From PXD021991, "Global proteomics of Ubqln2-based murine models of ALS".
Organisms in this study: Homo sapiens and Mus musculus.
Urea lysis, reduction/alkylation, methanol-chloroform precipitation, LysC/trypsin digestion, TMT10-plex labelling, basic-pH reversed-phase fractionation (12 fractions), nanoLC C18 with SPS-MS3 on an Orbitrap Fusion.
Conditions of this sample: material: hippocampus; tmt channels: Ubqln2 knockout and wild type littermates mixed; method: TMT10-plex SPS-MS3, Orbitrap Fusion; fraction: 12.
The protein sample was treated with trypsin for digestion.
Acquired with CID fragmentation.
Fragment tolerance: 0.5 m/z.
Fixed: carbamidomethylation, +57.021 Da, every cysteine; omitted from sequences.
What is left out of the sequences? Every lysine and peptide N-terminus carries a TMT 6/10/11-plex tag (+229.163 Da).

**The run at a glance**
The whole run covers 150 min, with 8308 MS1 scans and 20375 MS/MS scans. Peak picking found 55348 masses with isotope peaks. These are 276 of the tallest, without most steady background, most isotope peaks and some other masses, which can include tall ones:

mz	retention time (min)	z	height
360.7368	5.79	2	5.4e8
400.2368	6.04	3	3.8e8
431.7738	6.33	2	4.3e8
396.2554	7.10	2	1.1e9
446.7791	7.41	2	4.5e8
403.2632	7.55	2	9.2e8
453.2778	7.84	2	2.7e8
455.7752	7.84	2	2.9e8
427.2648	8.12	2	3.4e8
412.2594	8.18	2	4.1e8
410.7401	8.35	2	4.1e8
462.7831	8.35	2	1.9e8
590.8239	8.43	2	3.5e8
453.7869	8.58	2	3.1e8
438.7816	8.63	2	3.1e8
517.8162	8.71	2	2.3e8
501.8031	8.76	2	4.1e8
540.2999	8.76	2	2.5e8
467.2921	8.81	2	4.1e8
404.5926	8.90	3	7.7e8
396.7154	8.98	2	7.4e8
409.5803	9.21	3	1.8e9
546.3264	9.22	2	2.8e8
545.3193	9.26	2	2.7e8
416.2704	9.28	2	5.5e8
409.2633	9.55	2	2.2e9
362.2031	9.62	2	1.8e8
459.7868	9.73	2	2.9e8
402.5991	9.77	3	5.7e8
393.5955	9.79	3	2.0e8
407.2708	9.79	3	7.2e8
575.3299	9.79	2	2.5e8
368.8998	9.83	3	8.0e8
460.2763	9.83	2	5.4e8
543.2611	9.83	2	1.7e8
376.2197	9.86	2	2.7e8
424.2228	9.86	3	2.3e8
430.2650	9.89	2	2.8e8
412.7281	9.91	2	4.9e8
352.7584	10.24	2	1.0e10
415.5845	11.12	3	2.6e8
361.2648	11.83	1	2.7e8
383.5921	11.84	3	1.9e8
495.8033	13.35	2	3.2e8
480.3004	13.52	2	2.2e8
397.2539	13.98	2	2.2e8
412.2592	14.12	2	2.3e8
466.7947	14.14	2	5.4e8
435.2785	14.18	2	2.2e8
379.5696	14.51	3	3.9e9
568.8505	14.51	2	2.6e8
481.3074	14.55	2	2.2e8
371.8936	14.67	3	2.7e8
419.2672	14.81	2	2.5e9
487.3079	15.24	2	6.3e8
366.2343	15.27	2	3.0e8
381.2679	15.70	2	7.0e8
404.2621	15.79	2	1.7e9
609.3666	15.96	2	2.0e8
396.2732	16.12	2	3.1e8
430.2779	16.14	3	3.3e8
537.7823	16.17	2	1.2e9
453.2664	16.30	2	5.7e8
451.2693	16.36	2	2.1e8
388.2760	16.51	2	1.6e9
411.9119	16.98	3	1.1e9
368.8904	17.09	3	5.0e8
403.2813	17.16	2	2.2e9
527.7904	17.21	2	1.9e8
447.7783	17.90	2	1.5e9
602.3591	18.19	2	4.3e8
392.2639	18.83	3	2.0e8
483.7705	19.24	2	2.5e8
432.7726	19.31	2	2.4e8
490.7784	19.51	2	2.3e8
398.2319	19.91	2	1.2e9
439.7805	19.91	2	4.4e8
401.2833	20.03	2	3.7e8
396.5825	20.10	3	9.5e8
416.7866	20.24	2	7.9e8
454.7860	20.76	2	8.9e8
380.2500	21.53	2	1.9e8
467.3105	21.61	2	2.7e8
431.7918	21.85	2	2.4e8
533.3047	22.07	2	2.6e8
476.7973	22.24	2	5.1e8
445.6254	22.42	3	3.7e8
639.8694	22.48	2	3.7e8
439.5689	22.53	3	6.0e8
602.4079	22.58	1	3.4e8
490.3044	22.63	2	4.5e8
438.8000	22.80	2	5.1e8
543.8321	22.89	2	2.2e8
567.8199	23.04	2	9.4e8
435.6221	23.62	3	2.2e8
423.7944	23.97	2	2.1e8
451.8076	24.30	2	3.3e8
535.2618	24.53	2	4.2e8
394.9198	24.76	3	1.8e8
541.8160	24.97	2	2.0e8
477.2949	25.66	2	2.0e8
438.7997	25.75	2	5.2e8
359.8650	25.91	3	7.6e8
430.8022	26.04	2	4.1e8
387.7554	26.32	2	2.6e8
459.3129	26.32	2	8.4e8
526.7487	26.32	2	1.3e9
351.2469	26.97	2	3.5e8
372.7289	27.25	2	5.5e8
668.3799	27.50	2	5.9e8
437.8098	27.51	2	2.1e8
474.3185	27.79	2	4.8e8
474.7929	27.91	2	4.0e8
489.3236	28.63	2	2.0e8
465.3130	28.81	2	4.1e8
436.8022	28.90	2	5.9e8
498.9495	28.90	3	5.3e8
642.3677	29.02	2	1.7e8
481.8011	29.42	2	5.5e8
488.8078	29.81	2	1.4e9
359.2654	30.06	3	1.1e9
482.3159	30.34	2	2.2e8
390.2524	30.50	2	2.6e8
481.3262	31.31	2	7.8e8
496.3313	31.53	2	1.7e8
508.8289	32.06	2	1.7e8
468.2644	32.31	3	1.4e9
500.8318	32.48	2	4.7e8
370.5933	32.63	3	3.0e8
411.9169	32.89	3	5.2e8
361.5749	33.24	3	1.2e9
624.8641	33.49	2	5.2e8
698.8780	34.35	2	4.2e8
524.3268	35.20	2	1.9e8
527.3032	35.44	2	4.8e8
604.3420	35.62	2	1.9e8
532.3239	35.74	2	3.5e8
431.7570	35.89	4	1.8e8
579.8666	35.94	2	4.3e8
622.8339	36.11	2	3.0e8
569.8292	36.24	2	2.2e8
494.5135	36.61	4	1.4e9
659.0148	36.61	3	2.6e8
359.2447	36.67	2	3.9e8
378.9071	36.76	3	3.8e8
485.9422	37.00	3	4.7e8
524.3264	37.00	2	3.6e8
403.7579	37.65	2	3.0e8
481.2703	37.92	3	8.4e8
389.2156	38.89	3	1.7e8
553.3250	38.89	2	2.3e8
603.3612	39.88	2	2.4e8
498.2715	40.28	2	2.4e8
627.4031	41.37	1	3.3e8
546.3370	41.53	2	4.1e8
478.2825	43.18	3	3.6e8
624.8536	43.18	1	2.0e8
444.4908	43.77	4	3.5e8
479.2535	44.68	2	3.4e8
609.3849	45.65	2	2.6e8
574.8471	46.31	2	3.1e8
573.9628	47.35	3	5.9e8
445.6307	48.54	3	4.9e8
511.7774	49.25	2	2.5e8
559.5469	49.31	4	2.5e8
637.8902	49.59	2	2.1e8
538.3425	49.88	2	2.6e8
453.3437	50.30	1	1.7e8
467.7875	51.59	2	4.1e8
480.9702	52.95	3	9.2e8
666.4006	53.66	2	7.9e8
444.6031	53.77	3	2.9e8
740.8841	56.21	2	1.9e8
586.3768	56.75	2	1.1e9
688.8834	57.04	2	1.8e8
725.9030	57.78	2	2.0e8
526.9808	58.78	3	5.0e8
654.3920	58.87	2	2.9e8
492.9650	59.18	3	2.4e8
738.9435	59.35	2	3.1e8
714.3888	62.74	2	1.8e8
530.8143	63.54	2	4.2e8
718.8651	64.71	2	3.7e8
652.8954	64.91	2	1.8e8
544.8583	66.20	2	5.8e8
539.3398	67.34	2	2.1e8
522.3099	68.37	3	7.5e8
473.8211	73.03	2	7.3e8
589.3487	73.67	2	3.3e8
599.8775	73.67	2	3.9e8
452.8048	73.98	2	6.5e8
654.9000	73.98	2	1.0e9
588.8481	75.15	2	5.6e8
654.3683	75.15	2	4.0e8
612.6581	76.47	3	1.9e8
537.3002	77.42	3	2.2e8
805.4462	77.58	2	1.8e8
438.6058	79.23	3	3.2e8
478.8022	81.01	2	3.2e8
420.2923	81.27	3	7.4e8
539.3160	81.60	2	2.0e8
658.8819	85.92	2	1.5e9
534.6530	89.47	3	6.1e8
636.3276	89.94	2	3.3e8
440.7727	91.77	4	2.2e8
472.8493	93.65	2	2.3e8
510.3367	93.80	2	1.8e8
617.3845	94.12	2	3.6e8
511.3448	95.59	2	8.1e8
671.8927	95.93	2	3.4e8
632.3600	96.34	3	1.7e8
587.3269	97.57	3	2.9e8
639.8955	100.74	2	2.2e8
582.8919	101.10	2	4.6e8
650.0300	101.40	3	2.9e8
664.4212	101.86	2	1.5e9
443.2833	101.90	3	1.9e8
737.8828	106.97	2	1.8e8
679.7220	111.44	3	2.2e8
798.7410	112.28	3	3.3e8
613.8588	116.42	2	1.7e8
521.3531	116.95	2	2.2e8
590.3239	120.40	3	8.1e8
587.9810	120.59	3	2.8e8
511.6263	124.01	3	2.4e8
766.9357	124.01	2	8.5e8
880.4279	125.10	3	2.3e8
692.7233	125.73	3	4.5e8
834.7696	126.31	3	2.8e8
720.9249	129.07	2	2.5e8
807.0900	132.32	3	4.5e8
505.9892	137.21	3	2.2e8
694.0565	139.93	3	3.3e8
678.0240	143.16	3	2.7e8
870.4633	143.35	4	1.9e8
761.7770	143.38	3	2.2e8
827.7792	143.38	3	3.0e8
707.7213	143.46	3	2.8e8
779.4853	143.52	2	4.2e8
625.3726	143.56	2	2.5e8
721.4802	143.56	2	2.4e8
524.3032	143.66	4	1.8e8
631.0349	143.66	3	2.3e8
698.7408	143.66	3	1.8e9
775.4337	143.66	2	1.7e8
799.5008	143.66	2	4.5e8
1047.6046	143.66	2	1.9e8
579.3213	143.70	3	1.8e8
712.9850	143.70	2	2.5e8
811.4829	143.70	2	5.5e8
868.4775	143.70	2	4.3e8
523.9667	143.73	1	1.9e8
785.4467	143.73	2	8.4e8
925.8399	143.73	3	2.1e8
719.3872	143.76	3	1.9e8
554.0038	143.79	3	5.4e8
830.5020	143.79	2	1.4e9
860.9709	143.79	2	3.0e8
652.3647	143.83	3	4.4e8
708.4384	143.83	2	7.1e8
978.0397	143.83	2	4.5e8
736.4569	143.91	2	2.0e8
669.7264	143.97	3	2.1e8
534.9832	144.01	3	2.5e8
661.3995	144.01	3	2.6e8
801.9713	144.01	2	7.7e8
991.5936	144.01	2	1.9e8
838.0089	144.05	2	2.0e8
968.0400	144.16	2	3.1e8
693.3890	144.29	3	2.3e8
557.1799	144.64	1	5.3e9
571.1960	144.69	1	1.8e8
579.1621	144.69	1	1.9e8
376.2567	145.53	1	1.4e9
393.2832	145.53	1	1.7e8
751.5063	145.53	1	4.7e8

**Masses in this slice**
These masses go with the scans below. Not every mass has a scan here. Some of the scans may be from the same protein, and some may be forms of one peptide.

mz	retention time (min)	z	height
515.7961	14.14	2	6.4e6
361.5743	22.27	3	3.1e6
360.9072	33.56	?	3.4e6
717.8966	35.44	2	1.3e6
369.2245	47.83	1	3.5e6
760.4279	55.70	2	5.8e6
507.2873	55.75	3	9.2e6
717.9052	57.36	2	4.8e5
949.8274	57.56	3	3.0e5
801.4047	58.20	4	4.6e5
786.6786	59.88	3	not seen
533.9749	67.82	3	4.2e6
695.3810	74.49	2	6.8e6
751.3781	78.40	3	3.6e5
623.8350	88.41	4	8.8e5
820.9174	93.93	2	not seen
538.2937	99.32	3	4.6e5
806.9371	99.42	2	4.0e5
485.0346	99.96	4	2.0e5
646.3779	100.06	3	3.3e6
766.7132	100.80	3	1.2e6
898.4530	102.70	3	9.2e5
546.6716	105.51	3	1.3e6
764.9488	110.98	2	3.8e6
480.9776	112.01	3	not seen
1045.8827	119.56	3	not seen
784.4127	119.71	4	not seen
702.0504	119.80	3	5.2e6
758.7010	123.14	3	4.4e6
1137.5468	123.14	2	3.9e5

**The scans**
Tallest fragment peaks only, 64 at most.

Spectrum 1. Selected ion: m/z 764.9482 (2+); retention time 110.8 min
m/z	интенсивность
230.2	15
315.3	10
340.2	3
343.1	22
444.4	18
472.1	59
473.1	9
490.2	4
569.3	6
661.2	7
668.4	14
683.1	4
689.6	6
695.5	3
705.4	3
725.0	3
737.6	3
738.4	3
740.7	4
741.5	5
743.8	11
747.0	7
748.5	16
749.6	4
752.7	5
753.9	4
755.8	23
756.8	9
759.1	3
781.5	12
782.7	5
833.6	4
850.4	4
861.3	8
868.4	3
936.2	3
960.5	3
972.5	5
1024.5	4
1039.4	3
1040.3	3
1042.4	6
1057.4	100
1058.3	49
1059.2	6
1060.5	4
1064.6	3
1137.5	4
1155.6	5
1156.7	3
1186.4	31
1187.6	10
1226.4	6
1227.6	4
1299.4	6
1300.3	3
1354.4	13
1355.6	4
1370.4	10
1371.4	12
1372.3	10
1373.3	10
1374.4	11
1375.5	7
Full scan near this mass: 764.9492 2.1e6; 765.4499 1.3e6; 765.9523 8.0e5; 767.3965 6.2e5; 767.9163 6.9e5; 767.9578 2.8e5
Identified fragments:
mz,ion
661.2,y6
748.5,y7 +S
861.3,y8 +L
960.5,y9 +V
1057.4,y10 +P
1186.4,y11 +E
343.1,b1 +L
472.1,b2 +E
569.3,b3 +P
668.4,b4 +V
781.5,b5 +L
868.4,b6 +S
1042.4,b8 +SS
1155.6,b9 +L
1354.4,b11 +AQ
1039.4,y10-H2O
850.4,b6-H2O
1024.5,b8-H2O
1137.5,b9-H2O
315.3,a1
444.4,a2
755.8,prec-H2O++
473.1,b2 13C
749.6,y7 13C
1058.3,y10 13C
1156.7,b9 13C
1187.6,y11 13C
1355.6,b11 13C
Leading candidate: LEPVLSSSLAQR
P(correct): 0.99

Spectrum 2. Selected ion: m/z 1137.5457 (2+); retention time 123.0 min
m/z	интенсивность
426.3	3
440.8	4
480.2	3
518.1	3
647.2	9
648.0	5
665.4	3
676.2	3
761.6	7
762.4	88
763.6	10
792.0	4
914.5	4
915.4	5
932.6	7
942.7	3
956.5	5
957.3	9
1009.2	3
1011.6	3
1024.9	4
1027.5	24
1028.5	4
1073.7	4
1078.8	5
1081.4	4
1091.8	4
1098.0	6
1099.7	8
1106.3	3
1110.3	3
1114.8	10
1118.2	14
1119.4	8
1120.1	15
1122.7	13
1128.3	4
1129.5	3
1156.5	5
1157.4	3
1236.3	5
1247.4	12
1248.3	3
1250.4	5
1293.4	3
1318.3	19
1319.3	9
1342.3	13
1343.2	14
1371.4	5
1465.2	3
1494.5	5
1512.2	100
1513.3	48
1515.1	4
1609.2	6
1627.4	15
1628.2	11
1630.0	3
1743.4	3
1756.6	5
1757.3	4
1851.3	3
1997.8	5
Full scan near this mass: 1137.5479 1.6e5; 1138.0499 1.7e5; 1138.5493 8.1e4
Identified fragments:
mz,ion
956.5,y8
1027.5,y9 +A
1156.5,y10 +E
1756.6,y15
518.1,b2 +CQ
647.2,b3 +E
762.4,b4 +N(deam)
932.6,b6 +GL
1118.2,b7 +W
1247.4,b8 +E
1318.3,b9 +A
1494.5,y13-H2O
915.4,b6-NH3
763.6,b4 13C
1028.5,y9 13C
1157.4,y10 13C
1248.3,b8 13C
1319.3,b9 13C
Leading candidate: CQEN(deam)GLWEAPQISCVPR
P(correct): 0.98

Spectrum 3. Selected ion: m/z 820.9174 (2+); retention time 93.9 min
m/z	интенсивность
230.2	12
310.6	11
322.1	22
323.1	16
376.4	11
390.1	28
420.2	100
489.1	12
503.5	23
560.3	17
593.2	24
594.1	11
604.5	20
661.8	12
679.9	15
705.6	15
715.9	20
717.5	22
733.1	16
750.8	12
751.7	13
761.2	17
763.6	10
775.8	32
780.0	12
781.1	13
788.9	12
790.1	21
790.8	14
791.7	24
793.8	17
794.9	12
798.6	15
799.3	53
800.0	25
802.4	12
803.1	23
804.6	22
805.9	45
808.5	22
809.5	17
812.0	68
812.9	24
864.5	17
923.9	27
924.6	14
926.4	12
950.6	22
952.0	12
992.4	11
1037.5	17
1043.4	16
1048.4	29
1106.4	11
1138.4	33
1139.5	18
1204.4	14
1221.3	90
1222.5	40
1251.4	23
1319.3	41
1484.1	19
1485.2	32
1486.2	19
Identified fragments:
mz,ion
420.2,y4
1037.5,y9
1138.4,y10 +T
1251.4,y11 +I
390.1,b1 +C
604.5,b3 +IT
717.5,b4 +L
864.5,b5 +F
992.4,b6 +Q
1106.4,b7 +N
1221.3,b8 +D
1204.4,b8-NH3
812.0,prec-H2O++
1139.5,y10 13C
1222.5,b8 13C
Leading candidate: CITLFQNDTGSR
P(correct): 0.99

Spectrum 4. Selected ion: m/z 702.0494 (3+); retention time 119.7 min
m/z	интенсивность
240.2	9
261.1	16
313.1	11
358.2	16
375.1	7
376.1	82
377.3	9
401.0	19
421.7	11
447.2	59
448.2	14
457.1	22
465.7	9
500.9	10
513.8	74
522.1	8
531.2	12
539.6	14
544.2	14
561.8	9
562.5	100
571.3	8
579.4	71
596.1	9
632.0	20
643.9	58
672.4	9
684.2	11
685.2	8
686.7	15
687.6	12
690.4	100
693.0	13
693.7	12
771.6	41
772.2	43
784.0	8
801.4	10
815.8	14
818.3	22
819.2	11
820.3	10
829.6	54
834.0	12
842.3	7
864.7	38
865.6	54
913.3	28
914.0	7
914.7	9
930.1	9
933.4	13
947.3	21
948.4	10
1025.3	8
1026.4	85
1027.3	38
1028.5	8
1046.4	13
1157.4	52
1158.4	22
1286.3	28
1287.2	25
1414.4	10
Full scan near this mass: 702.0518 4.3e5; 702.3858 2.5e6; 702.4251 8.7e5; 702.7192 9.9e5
Identified fragments:
mz,ion
376.1,y1 +K
447.2,y2 +A
562.5,y3 +D
690.4,y4 +Q
818.3,y5 +Q
947.3,y6 +E
539.6,y7++ +M
596.1,y8++ +L
632.0,y9++ +A
842.3,b5
913.3,b6 +A
1026.4,b7 +L
513.8,b7++
1157.4,b8 +M
579.4,b8++
643.9,b9++ +E
772.2,b11++ +QQ
829.6,b12++ +D
864.7,b13++ +A
544.2,y3-H2O
815.8,y12-H2O++
448.2,y2 13C
819.2,y5 13C
948.4,y6 13C
1027.3,b7 13C
1158.4,b8 13C
Leading candidate: LLEQEALMEQQDAK
P(correct): 0.99

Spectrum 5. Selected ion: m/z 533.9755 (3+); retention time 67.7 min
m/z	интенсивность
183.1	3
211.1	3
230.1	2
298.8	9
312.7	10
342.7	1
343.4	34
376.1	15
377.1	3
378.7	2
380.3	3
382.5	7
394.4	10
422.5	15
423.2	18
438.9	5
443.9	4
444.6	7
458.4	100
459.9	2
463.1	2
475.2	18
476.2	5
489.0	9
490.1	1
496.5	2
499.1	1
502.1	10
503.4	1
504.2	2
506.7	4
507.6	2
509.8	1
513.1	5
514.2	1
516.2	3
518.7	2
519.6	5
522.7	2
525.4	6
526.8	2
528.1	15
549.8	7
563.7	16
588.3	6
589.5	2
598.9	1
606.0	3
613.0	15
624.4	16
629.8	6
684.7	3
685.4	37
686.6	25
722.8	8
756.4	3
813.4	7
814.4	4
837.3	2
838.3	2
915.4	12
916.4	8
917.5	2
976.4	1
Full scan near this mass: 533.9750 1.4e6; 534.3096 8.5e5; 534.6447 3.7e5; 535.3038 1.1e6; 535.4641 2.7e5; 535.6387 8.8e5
Identified fragments:
mz,ion
376.1,y1 +K
475.2,y2 +V
588.3,y3 +L
685.4,y4 +P
343.4,y4++
756.4,y5 +A
813.4,y6 +G
489.0,y7++ +Y
606.0,y9++ +PH
312.7,b3++ +CPH
394.4,b4++ +Y
422.5,b5++ +G
915.4,b6 +A
458.4,b6++
506.7,b7++ +P
563.7,b8++ +L
613.0,b9++ +V
528.1,prec-H2O+++
377.1,y1 13C
476.2,y2 13C
814.4,y6 13C
916.4,b6 13C
Leading candidate: CPHYGAPLVK
P(correct): 0.99

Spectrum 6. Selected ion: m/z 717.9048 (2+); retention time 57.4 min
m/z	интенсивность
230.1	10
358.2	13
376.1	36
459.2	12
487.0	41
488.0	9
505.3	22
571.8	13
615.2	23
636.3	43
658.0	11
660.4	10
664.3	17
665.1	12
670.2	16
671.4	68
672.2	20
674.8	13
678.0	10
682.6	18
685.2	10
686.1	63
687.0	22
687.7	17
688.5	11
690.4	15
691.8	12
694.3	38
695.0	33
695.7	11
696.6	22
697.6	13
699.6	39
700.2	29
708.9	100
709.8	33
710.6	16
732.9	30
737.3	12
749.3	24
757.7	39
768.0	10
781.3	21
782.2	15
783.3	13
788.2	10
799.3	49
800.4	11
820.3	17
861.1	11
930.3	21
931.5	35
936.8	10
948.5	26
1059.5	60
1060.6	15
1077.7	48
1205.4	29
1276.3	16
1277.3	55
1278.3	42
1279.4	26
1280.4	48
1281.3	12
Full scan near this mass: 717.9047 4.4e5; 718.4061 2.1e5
Identified fragments:
mz,ion
376.1,y1 +K
505.3,y2 +E
636.3,y3 +M
749.3,y4 +L
820.3,y5 +A
948.5,y6 +Q
1077.7,y7 +E
487.0,b2 +QE
615.2,b3 +Q
686.1,b4 +A
799.3,b5 +L
930.3,b6 +M
1059.5,b7 +E
781.3,b5-H2O
459.2,a2
358.2,b1 or y1-H2O
708.9,prec-H2O++
488.0,b2 13C
687.0,b4 13C
800.4,b5 13C
1060.6,b7 13C
Leading candidate: QEQALMEK
P(correct): 0.99

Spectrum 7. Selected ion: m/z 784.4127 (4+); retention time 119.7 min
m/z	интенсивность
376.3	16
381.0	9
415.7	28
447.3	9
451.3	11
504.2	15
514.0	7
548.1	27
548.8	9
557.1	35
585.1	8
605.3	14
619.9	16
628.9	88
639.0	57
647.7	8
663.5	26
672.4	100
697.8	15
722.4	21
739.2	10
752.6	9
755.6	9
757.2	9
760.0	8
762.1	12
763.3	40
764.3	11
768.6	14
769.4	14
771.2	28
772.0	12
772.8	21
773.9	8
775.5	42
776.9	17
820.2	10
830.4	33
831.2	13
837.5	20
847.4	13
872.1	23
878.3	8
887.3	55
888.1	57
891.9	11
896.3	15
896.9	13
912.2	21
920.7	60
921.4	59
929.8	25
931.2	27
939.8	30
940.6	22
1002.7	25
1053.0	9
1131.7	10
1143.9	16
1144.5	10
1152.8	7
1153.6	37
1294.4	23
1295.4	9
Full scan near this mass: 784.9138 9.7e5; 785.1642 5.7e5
Identified fragments:
mz,ion
447.3,y2 +AK
504.2,y3 +G
605.3,y4 +T
830.4,y6 +PQ
415.7,y6++
451.3,y7++ +A
628.9,y11++
672.4,y12++ +S
920.7,y17++
1002.7,y18++ +Y
1053.0,y19++ +T
896.3,b15++
939.8,b16++ +S
1152.8,b21++
887.3,b15-H2O++
831.2,y6 13C
Leading candidate: GELETLGTTYPAETVSPGSNAPQTGAK
P(correct): 0.99

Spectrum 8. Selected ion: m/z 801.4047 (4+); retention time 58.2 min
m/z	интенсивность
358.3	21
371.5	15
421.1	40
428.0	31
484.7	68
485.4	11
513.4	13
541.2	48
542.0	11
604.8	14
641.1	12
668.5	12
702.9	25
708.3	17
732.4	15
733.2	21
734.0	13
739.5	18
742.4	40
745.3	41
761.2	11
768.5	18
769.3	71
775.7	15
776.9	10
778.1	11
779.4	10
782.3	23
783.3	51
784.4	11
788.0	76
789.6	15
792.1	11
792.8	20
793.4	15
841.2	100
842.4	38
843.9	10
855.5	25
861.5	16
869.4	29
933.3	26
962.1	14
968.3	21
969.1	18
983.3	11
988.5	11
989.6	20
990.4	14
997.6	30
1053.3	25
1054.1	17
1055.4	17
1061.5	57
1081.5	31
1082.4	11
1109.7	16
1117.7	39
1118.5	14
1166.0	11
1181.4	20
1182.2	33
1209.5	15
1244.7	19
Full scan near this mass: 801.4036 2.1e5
Identified fragments:
mz,ion
841.2,y7
421.1,y7++
869.4,y14++
933.3,y15++ +Q
997.6,y16++ +Q
1061.5,y17++ +Q
358.3,b1 +Q
742.4,b4 +QQQ
855.5,b5 +L
968.3,b6 +L
1081.5,b7 +I
1209.5,b8 +Q
861.5,b12++
989.6,b14++ +QQ
1117.7,b16++ +QQ
842.4,y7 13C
1082.4,b7 13C
Leading candidate: QQQQLLIQQQQQQQQQQPQQNHMS
P(correct): 0.90

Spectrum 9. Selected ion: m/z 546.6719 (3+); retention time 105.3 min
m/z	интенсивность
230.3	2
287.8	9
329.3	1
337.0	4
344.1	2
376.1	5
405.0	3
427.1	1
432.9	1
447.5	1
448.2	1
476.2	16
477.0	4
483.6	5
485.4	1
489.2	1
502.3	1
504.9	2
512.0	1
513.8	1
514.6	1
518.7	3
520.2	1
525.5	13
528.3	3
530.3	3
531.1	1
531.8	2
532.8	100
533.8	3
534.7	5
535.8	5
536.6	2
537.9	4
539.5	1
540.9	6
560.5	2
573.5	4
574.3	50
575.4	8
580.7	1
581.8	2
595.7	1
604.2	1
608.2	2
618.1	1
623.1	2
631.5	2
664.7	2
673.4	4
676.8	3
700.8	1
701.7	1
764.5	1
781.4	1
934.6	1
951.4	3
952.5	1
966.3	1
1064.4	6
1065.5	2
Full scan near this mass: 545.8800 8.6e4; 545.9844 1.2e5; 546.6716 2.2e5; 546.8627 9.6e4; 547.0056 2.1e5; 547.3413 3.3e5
Identified fragments:
mz,ion
376.1,y1 +K
574.3,y3 +PT
287.8,y3++
951.4,b8
476.2,b8++
1064.4,b9 +I
532.8,b9++
575.4,y3 13C
952.5,b8 13C
1065.5,b9 13C
Leading candidate: NAPPTAIGIPTK
P(correct): 0.50
Alternatives: NAPPTALGIPTK (0.50)
Leucine and isoleucine cannot be told apart here.

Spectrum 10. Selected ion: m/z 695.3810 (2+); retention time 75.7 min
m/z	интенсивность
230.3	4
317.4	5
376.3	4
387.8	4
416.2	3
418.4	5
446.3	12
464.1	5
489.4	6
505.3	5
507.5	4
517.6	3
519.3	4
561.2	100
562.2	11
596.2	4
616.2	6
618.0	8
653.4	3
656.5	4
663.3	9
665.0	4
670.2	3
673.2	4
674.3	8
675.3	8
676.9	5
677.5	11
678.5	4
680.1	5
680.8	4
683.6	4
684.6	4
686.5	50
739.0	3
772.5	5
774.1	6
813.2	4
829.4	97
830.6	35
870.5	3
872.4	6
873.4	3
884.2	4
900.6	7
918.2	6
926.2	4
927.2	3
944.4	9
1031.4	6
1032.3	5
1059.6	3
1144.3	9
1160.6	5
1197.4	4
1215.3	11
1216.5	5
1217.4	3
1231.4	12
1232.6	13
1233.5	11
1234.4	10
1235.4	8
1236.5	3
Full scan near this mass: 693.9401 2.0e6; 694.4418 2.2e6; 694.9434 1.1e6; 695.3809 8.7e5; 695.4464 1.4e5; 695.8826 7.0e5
Identified fragments:
mz,ion
616.2,y6
829.4,y9 +GGV
944.4,y10 +N(deam)
446.3,b2 +SE
561.2,b3 +N(deam)
618.0,b4 +G
675.3,b5 +G
774.1,b6 +V
918.2,b8 +GS
1031.4,b9 +L
1144.3,b10 +L
1215.3,b11 +A
813.2,b7-H2O
1197.4,b11-H2O
686.5,prec-H2O++
562.2,b3 13C
1032.3,b9 13C
1216.5,b11 13C
Leading candidate: SEN(deam)GGVGSLLAR
P(correct): 0.99

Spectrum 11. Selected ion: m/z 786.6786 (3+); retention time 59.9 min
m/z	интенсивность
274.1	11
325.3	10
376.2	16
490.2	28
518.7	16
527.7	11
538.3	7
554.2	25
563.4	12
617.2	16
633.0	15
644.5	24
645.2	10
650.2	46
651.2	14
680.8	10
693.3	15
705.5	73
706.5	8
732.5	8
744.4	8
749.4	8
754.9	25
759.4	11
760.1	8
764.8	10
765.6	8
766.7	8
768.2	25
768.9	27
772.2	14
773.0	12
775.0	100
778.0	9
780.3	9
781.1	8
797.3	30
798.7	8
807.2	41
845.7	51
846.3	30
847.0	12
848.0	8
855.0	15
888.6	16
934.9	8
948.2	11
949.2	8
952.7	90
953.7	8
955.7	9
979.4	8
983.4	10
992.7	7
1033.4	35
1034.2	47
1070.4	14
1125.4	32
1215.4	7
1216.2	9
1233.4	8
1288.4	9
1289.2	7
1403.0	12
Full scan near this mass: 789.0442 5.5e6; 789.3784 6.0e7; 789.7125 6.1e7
Identified fragments:
mz,ion
376.2,y1 +K
490.2,y2 +N
650.2,y3 +C
797.3,y4 +F
1070.4,y7 +DGT
1233.4,y8 +Y
617.2,y8++
760.1,y11++ +NTA
527.7,b7++
1125.4,b8 +A
563.4,b8++
1288.4,b9 +Y
645.2,b9++
855.0,b13++
934.9,b14++ +C
780.3,y4-NH3
1215.4,y8-H2O
554.2,b8-H2O++
693.3,b10-H2O++
772.2,b12-H2O++
845.7,b13-H2O++
651.2,y3 13C
Leading candidate: SCDCSNTAYDGTFCNK
P(correct): 0.99

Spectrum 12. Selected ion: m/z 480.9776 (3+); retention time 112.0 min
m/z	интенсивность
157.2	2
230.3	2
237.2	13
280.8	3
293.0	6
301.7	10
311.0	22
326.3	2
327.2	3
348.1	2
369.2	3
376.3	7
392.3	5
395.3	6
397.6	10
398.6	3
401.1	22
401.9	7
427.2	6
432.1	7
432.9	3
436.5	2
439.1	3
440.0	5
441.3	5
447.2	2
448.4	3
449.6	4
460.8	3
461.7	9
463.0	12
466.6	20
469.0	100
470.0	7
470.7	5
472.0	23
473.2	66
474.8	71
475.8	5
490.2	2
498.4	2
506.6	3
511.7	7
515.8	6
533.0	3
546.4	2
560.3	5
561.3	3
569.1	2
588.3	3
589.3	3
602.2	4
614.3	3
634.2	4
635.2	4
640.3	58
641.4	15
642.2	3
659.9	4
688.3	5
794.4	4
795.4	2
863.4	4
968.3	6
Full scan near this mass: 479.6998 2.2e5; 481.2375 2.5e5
Identified fragments:
mz,ion
376.3,y1 +K
473.2,y2 +P
237.2,y2++
560.3,y3 +S
401.1,y6++ +PGS
640.3,b4
794.4,b6 +PG
397.6,b6++
474.8,prec-H2O+++
641.4,b4 13C
795.4,b6 13C
Leading candidate: LLLAPGSSPK
P(correct): 0.98

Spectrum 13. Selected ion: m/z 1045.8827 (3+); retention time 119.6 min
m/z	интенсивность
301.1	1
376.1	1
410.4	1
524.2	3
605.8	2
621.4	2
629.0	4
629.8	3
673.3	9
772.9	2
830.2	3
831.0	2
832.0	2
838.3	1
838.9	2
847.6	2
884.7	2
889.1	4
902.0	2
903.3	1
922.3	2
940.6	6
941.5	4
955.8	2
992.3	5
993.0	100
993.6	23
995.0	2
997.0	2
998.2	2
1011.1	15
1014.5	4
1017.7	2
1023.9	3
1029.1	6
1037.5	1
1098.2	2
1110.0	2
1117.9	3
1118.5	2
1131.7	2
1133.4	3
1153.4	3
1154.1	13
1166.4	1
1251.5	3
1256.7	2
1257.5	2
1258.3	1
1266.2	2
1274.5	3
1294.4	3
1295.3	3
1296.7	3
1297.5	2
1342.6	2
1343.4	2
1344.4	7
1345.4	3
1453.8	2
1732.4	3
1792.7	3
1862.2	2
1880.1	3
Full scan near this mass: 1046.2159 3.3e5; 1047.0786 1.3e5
Identified fragments:
mz,ion
629.0,y11++
1117.9,b20++
1153.4,b21++ +A
993.6,y18-H2O++
Leading candidate: GELETLGTTYPAETVSPGSNAPQTGAK selected as M+1
P(correct): 0.80
Alternatives: anything else (0.20)

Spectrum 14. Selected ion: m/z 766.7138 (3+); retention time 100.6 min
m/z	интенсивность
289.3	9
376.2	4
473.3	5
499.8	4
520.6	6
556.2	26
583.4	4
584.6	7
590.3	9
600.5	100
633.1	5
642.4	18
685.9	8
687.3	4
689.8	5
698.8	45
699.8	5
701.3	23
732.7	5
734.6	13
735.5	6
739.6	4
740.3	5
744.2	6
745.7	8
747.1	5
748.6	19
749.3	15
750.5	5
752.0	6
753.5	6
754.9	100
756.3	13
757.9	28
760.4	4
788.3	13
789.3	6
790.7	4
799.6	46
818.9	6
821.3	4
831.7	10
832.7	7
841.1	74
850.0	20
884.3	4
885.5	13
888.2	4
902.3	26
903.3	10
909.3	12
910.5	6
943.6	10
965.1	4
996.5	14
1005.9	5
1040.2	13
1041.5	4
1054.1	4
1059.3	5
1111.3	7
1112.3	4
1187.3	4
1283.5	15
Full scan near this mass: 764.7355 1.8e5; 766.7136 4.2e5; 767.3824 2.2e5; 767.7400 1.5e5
Identified fragments:
mz,ion
289.3,y2 +NR
600.5,y5 +PTL
701.3,y6 +T
788.3,y7 +S
902.3,y8 +N
909.3,b6
1040.2,b7 +M
1111.3,b8 +A
556.2,b8++
1283.5,b10 +GD
642.4,b10++
698.8,b11++ +I
756.3,b12++ +N
799.6,b13++ +S
850.0,b14++ +T
884.3,y8-H2O
689.8,b11-H2O++
841.1,b14-H2O++
996.5,b17-H2O++
789.3,y7 13C
903.3,y8 13C
1112.3,b8 13C
Leading candidate: QTESSFMAGDINSTPTLNR
P(correct): 0.99

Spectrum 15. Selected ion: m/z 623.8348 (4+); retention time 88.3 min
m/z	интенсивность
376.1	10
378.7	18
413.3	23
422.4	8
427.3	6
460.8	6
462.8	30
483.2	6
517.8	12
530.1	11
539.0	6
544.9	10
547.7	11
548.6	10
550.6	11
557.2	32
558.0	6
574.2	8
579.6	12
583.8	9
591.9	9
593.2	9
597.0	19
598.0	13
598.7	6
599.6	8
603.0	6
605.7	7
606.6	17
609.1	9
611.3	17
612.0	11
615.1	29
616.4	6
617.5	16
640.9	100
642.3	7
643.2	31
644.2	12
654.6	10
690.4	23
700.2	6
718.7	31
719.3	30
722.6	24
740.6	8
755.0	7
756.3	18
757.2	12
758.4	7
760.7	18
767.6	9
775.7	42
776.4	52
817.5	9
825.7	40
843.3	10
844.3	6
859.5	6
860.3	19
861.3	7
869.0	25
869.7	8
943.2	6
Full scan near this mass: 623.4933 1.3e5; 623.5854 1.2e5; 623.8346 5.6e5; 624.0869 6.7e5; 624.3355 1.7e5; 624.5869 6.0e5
Identified fragments:
mz,ion
376.1,y1 +K
642.3,y3 +HE
640.9,y9++
690.4,y10++ +V
718.7,y11++ +G
775.7,y12++ +N
825.7,y13++ +V
869.0,y14++ +S
530.1,b3 +GDQ
643.2,b4 +L
843.3,b6 +LS
557.2,b9++ +VNG
644.2,b4 13C
844.3,b6 13C
Leading candidate: GDQLLSVNGVSVEGEHHEK
P(correct): 0.99

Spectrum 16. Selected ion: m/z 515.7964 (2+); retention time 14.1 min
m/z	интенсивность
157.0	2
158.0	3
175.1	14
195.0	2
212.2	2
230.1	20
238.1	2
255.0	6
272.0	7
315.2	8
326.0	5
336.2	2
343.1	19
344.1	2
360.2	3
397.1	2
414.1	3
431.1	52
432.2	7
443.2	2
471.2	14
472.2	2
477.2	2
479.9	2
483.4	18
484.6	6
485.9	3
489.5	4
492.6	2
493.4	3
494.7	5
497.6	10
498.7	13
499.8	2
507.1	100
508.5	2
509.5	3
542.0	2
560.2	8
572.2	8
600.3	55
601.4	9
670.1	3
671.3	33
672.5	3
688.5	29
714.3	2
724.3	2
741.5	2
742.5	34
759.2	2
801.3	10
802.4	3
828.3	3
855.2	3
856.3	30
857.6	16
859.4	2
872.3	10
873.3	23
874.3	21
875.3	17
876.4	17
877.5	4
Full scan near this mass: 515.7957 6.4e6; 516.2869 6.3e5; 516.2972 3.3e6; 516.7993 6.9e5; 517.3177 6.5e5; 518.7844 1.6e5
Identified fragments:
mz,ion
175.1,y1 +R
360.2,y3 +AN
431.1,y4 +A
560.2,y5 +E
343.1,b1 +L
471.2,b2 +Q
600.3,b3 +E
671.3,b4 +A
856.3,b6 +AN
157.0,y1-H2O
158.0,y1-NH3
414.1,y4-NH3
724.3,b5-H2O
315.2,a1
443.2,a2
572.2,a3
507.1,prec-H2O++
432.2,y4 13C
472.2,b2 13C
601.4,b3 13C
Leading candidate: LQEAANR
P(correct): 0.99

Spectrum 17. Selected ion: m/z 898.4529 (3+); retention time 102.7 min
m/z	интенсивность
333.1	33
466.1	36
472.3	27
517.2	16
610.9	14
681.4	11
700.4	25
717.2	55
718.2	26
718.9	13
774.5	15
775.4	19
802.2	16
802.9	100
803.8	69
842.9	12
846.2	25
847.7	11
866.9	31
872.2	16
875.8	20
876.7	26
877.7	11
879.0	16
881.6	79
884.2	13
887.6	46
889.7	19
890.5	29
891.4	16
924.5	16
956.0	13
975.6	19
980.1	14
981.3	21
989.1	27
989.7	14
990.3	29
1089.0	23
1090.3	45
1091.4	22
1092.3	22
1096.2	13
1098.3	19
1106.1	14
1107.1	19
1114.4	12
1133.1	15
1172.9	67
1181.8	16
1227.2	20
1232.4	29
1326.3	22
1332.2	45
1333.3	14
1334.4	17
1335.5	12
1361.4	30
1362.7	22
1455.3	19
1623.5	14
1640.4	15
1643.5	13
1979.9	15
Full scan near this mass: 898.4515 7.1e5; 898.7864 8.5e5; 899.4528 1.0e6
Identified fragments:
mz,ion
333.1,y3 +TGR
717.2,y7
846.2,y8 +E
975.6,y9 +E
1090.3,y10 +D
866.9,y18++
1089.0,y23++
517.2,b3 +STV
774.5,b6 +SGL
610.9,b12++
802.2,b16++
924.5,b18++ +DE
989.1,b19++ +E
980.1,b19-H2O++
718.2,y7 13C
1091.4,y10 13C
Leading candidate: STVSGLTSGSGGLGNVDEEPTSVTGR
P(correct): 0.90

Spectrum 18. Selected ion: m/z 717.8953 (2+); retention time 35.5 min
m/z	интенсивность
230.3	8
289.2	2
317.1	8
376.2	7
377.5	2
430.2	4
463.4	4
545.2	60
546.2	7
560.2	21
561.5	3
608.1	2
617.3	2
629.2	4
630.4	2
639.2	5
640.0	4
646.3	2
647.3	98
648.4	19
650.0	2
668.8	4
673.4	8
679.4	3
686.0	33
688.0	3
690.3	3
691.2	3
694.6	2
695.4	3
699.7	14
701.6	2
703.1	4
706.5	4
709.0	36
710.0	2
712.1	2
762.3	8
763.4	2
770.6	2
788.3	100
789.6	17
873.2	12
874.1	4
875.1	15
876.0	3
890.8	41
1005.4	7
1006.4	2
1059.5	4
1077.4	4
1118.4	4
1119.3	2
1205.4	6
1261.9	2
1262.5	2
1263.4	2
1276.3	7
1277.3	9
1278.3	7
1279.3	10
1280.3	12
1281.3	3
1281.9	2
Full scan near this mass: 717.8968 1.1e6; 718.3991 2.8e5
Identified fragments:
mz,ion
376.2,y1 +K
463.4,y2 +S
560.2,y3 +P
647.3,y4 +S
762.3,y5 +D
890.8,y6 +Q
1005.4,y7 +D
1118.4,y8 +L
317.1,b1 +S
430.2,b2 +L
545.2,b3 +D
673.4,b4 +Q
788.3,b5 +D
875.1,b6 +S
1059.5,b8 +PS
629.2,y4-H2O
873.2,y6-NH3
709.0,prec-H2O++
546.2,b3 13C
648.4,y4 13C
763.4,y5 13C
874.1,y6-NH3 13C
876.0,b6 13C
1006.4,y7 13C
1119.3,y8 13C
Leading candidate: SLDQDSPSK
P(correct): 0.99

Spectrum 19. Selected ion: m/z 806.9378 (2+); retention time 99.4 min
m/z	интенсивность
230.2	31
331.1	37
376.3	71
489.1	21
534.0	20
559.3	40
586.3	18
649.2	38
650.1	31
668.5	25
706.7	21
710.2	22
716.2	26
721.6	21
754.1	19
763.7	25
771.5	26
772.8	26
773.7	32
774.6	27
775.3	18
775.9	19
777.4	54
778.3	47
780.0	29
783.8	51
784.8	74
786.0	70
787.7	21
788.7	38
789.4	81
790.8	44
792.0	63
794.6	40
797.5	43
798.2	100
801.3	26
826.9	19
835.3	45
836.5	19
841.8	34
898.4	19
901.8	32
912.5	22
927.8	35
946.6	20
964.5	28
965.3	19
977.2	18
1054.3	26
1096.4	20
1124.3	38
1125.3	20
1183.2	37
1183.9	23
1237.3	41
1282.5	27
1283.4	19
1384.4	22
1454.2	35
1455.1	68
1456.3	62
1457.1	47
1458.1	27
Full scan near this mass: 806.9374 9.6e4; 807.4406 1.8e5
Identified fragments:
mz,ion
376.3,y1 +K
489.1,y2 +I
649.2,y3 +C
778.3,y4 +E
1054.3,y6 +FE
1282.5,y8 +VE
331.1,b1 +T
559.3,b3 +VE
835.3,b5 +FE
964.5,b6 +E
1124.3,b7 +C
1237.3,b8 +I
797.5,prec-H2O++
965.3,b6 13C
1125.3,b7 13C
1283.4,y8 13C
Leading candidate: TVEFEECIK
P(correct): 0.99

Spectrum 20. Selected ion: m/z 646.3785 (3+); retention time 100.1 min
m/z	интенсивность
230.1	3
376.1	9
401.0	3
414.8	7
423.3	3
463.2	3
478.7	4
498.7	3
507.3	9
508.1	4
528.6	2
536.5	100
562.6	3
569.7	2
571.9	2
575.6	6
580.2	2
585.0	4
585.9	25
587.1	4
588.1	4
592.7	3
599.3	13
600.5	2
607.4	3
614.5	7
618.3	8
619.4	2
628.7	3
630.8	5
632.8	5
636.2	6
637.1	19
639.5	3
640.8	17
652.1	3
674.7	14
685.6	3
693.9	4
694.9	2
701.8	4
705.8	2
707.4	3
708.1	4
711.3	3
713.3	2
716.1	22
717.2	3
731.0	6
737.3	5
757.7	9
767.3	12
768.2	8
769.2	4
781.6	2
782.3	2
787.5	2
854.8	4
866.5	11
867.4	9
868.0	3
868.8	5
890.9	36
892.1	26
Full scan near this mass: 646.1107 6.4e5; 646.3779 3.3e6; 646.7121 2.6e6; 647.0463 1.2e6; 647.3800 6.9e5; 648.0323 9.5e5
Identified fragments:
mz,ion
376.1,y1 +K
507.3,y2 +M
636.2,y3 +E
767.3,y4 +M
866.5,y5 +V
536.5,b5++
585.9,b6++ +V
716.1,b8++ +ME
618.3,y3-H2O
Leading candidate: KLQQDVMEMK
P(correct): 0.99

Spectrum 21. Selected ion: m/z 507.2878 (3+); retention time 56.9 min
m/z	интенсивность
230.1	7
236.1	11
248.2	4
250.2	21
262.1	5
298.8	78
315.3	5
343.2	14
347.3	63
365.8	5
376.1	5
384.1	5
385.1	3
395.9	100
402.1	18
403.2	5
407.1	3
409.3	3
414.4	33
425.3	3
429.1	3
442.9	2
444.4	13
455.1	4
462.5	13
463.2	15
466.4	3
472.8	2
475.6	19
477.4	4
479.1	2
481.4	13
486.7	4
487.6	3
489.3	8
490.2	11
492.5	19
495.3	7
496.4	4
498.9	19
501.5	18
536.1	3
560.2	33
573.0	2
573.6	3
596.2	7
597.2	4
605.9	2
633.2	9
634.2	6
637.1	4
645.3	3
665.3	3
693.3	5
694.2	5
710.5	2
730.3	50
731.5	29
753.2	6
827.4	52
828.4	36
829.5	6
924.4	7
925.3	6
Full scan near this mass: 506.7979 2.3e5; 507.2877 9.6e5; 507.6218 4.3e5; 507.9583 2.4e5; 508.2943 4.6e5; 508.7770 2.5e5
Identified fragments:
mz,ion
536.1,y4
633.2,y5 +P
730.3,y6 +P
365.8,y6++
827.4,y7 +P
414.4,y7++
924.4,y8 +P
463.2,y8++
560.2,y10++ +PP
402.1,b2 +AT
250.2,b3++ +P
596.2,b4 +P
298.8,b4++
693.3,b5 +P
347.3,b5++
395.9,b6++ +P
444.4,b7++ +P
492.5,b8++ +P
384.1,b2-H2O
501.5,prec-H2O+++
403.2,b2 13C
731.5,y6 13C
828.4,y7 13C
Leading candidate: ATPPPPPPPTYR
P(correct): 0.99

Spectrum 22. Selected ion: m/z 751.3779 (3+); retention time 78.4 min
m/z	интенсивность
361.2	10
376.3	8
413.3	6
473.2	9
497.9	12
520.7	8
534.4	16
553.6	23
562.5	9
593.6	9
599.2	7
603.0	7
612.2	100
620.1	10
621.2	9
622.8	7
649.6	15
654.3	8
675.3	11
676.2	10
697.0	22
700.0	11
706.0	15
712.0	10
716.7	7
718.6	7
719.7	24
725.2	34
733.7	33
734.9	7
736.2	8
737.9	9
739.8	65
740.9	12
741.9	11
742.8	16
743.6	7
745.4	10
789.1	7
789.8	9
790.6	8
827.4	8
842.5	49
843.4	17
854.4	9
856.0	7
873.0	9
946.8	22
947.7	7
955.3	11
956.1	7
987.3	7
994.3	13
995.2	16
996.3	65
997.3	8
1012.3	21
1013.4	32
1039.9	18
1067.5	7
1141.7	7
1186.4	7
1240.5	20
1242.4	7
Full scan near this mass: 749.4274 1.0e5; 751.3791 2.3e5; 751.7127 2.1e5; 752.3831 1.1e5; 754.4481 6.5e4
Identified fragments:
mz,ion
361.2,y3 +VSR
725.2,y6 +CGF
955.3,y8 +TE
1012.3,y9 +G
706.0,y13++
473.2,b3 +SGV
842.5,b7
520.7,b9++ +PT
1240.5,b11 +TV
700.0,b13++ +GT
873.0,b16++ +ECG
946.8,b17++ +F
996.3,b18++ +V
1039.9,b19++ +S
994.3,y9-H2O
612.2,b11-H2O++
599.2,a5
745.4,prec-H2O+++
843.4,b7 13C
956.1,y8 13C
Leading candidate: SGVGPSQPTTVGTECGFVSR
P(correct): 0.90

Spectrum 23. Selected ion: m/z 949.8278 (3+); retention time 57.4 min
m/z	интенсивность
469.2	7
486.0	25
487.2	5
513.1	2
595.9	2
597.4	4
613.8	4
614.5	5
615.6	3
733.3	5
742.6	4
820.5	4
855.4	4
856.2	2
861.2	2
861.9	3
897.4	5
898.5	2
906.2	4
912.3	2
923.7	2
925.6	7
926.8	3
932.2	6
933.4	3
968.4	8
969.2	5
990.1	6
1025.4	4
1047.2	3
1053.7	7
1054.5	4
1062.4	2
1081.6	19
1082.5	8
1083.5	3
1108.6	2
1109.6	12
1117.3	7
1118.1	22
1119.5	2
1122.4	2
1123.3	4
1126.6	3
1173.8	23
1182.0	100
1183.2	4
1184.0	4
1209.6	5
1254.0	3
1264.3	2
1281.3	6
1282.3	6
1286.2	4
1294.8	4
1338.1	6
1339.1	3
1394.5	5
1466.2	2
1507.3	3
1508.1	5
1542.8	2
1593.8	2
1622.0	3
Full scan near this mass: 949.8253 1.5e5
Against scan 8, the neutral mass is about 355.13 Da lighter. Recurring here: that scan's b5, b6, b7 and b8.
Identified fragments:
mz,ion
1126.6,y9
855.4,b5
968.4,b6 +L
1081.6,b7 +I
1209.6,b8 +Q
733.3,b10++ +QQ
1593.8,b11 +Q
925.6,b13++ +QQ
1182.0,b17++
486.0,y4 or b2
1109.6,y9-NH3 or b16-NH3++
856.2,b5 13C
969.2,b6 13C
1082.5,b7 13C
Leading candidate: QQQQLLIQQQQQQQQQQPQQN
P(correct): 0.99

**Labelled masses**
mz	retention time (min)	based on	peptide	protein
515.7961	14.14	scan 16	LQEAANR	Vps9d1
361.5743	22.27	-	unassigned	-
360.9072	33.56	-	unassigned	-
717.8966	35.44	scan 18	SLDQDSPSK	Bltp1
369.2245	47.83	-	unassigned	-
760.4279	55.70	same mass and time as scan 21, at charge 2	ATPPPPPPPTYR	Sgip1
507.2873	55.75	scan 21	ATPPPPPPPTYR	Sgip1
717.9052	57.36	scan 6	QEQALMEK	Fmnl2
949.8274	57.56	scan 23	QQQQLLIQQQQQQQQQQPQQN	Lin7a
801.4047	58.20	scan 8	QQQQLLIQQQQQQQQQQPQQNHMS	Lin7a
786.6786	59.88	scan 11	SCDCSNTAYDGTFCNK	Cntnap2
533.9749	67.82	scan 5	CPHYGAPLVK	Aifm3
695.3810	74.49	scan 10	SEN(deam)GGVGSLLAR	Sgip1
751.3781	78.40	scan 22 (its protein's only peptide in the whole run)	SGVGPSQPTTVGTECGFVSR	Map4 (rests on one peptide)
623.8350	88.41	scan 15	GDQLLSVNGVSVEGEHHEK	Lin7a (or a close relative)
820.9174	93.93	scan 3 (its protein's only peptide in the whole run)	CITLFQNDTGSR	Prkd1 (rests on one peptide)
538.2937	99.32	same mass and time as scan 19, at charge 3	TVEFEECIK	a variant or close relative of Acap2
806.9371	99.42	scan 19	TVEFEECIK	a variant or close relative of Acap2
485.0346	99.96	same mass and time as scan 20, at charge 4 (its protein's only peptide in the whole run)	KLQQDVMEMK	Kif21a (rests on one peptide)
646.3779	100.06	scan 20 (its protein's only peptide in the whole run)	KLQQDVMEMK	Kif21a (rests on one peptide)
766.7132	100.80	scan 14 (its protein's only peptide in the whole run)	QTESSFMAGDINSTPTLNR	Adgrl1 (rests on one peptide)
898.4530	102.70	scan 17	STVSGLTSGSGGLGNVDEEPTSVTGR	Bltp1
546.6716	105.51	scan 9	NAPPTAIGIPTK (I or L uncertain)	Vps9d1
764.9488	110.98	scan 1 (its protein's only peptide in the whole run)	LEPVLSSSLAQR	Rps6ka2 (rests on one peptide)
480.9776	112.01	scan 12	LLLAPGSSPK	Aifm3
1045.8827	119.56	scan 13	GELETLGTTYPAETVSPGSNAPQTGAK selected as M+1 (uncertain)	Bltp1, if the peptide is right
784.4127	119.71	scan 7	GELETLGTTYPAETVSPGSNAPQTGAK	Bltp1
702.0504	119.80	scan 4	LLEQEALMEQQDAK	Fmnl2
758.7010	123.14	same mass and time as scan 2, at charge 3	CQEN(deam)GLWEAPQISCVPR	Bcan
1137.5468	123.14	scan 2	CQEN(deam)GLWEAPQISCVPR	Bcan

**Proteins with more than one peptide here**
- Scans 4 and 6: 2 peptides of Formin-like protein 2 (Fmnl2, A2APV2). These scans cover residues 993-1014 of its 1086 residues.
- Scans 5 and 12: 2 peptides of Apoptosis-inducing factor 3 (Aifm3, Q3TY86). These scans cover residues 109-118 and 293-302 of its 605 residues.
- Scans 7, 17 and 18: 3 peptides of Bridge-like lipid transfer protein family member 1 (Bltp1, A2AAE1). These scans cover residues 3830-3838, 4082-4108 and 4172-4197 of its 5005 residues. Scan 13 may belong here too.
- Scans 8, 15 and 23: 3 peptides of Protein lin-7 homolog A (Lin7a, Q8JZS0). These scans cover residues 152-170 and 210-233 of its 233 residues. 1 of the peptides could also come from a close relative.
- Scans 9 and 16: 2 peptides of VPS9 domain-containing protein 1 (Vps9d1, Q8C190). These scans cover residues 214-220 and 502-513 of its 649 residues.
- Scans 10 and 21: 2 peptides of SH3-containing GRB2-like protein 3-interacting protein 1 (Sgip1, Q8VD37). These scans cover residues 408-419 and 741-752 of its 806 residues.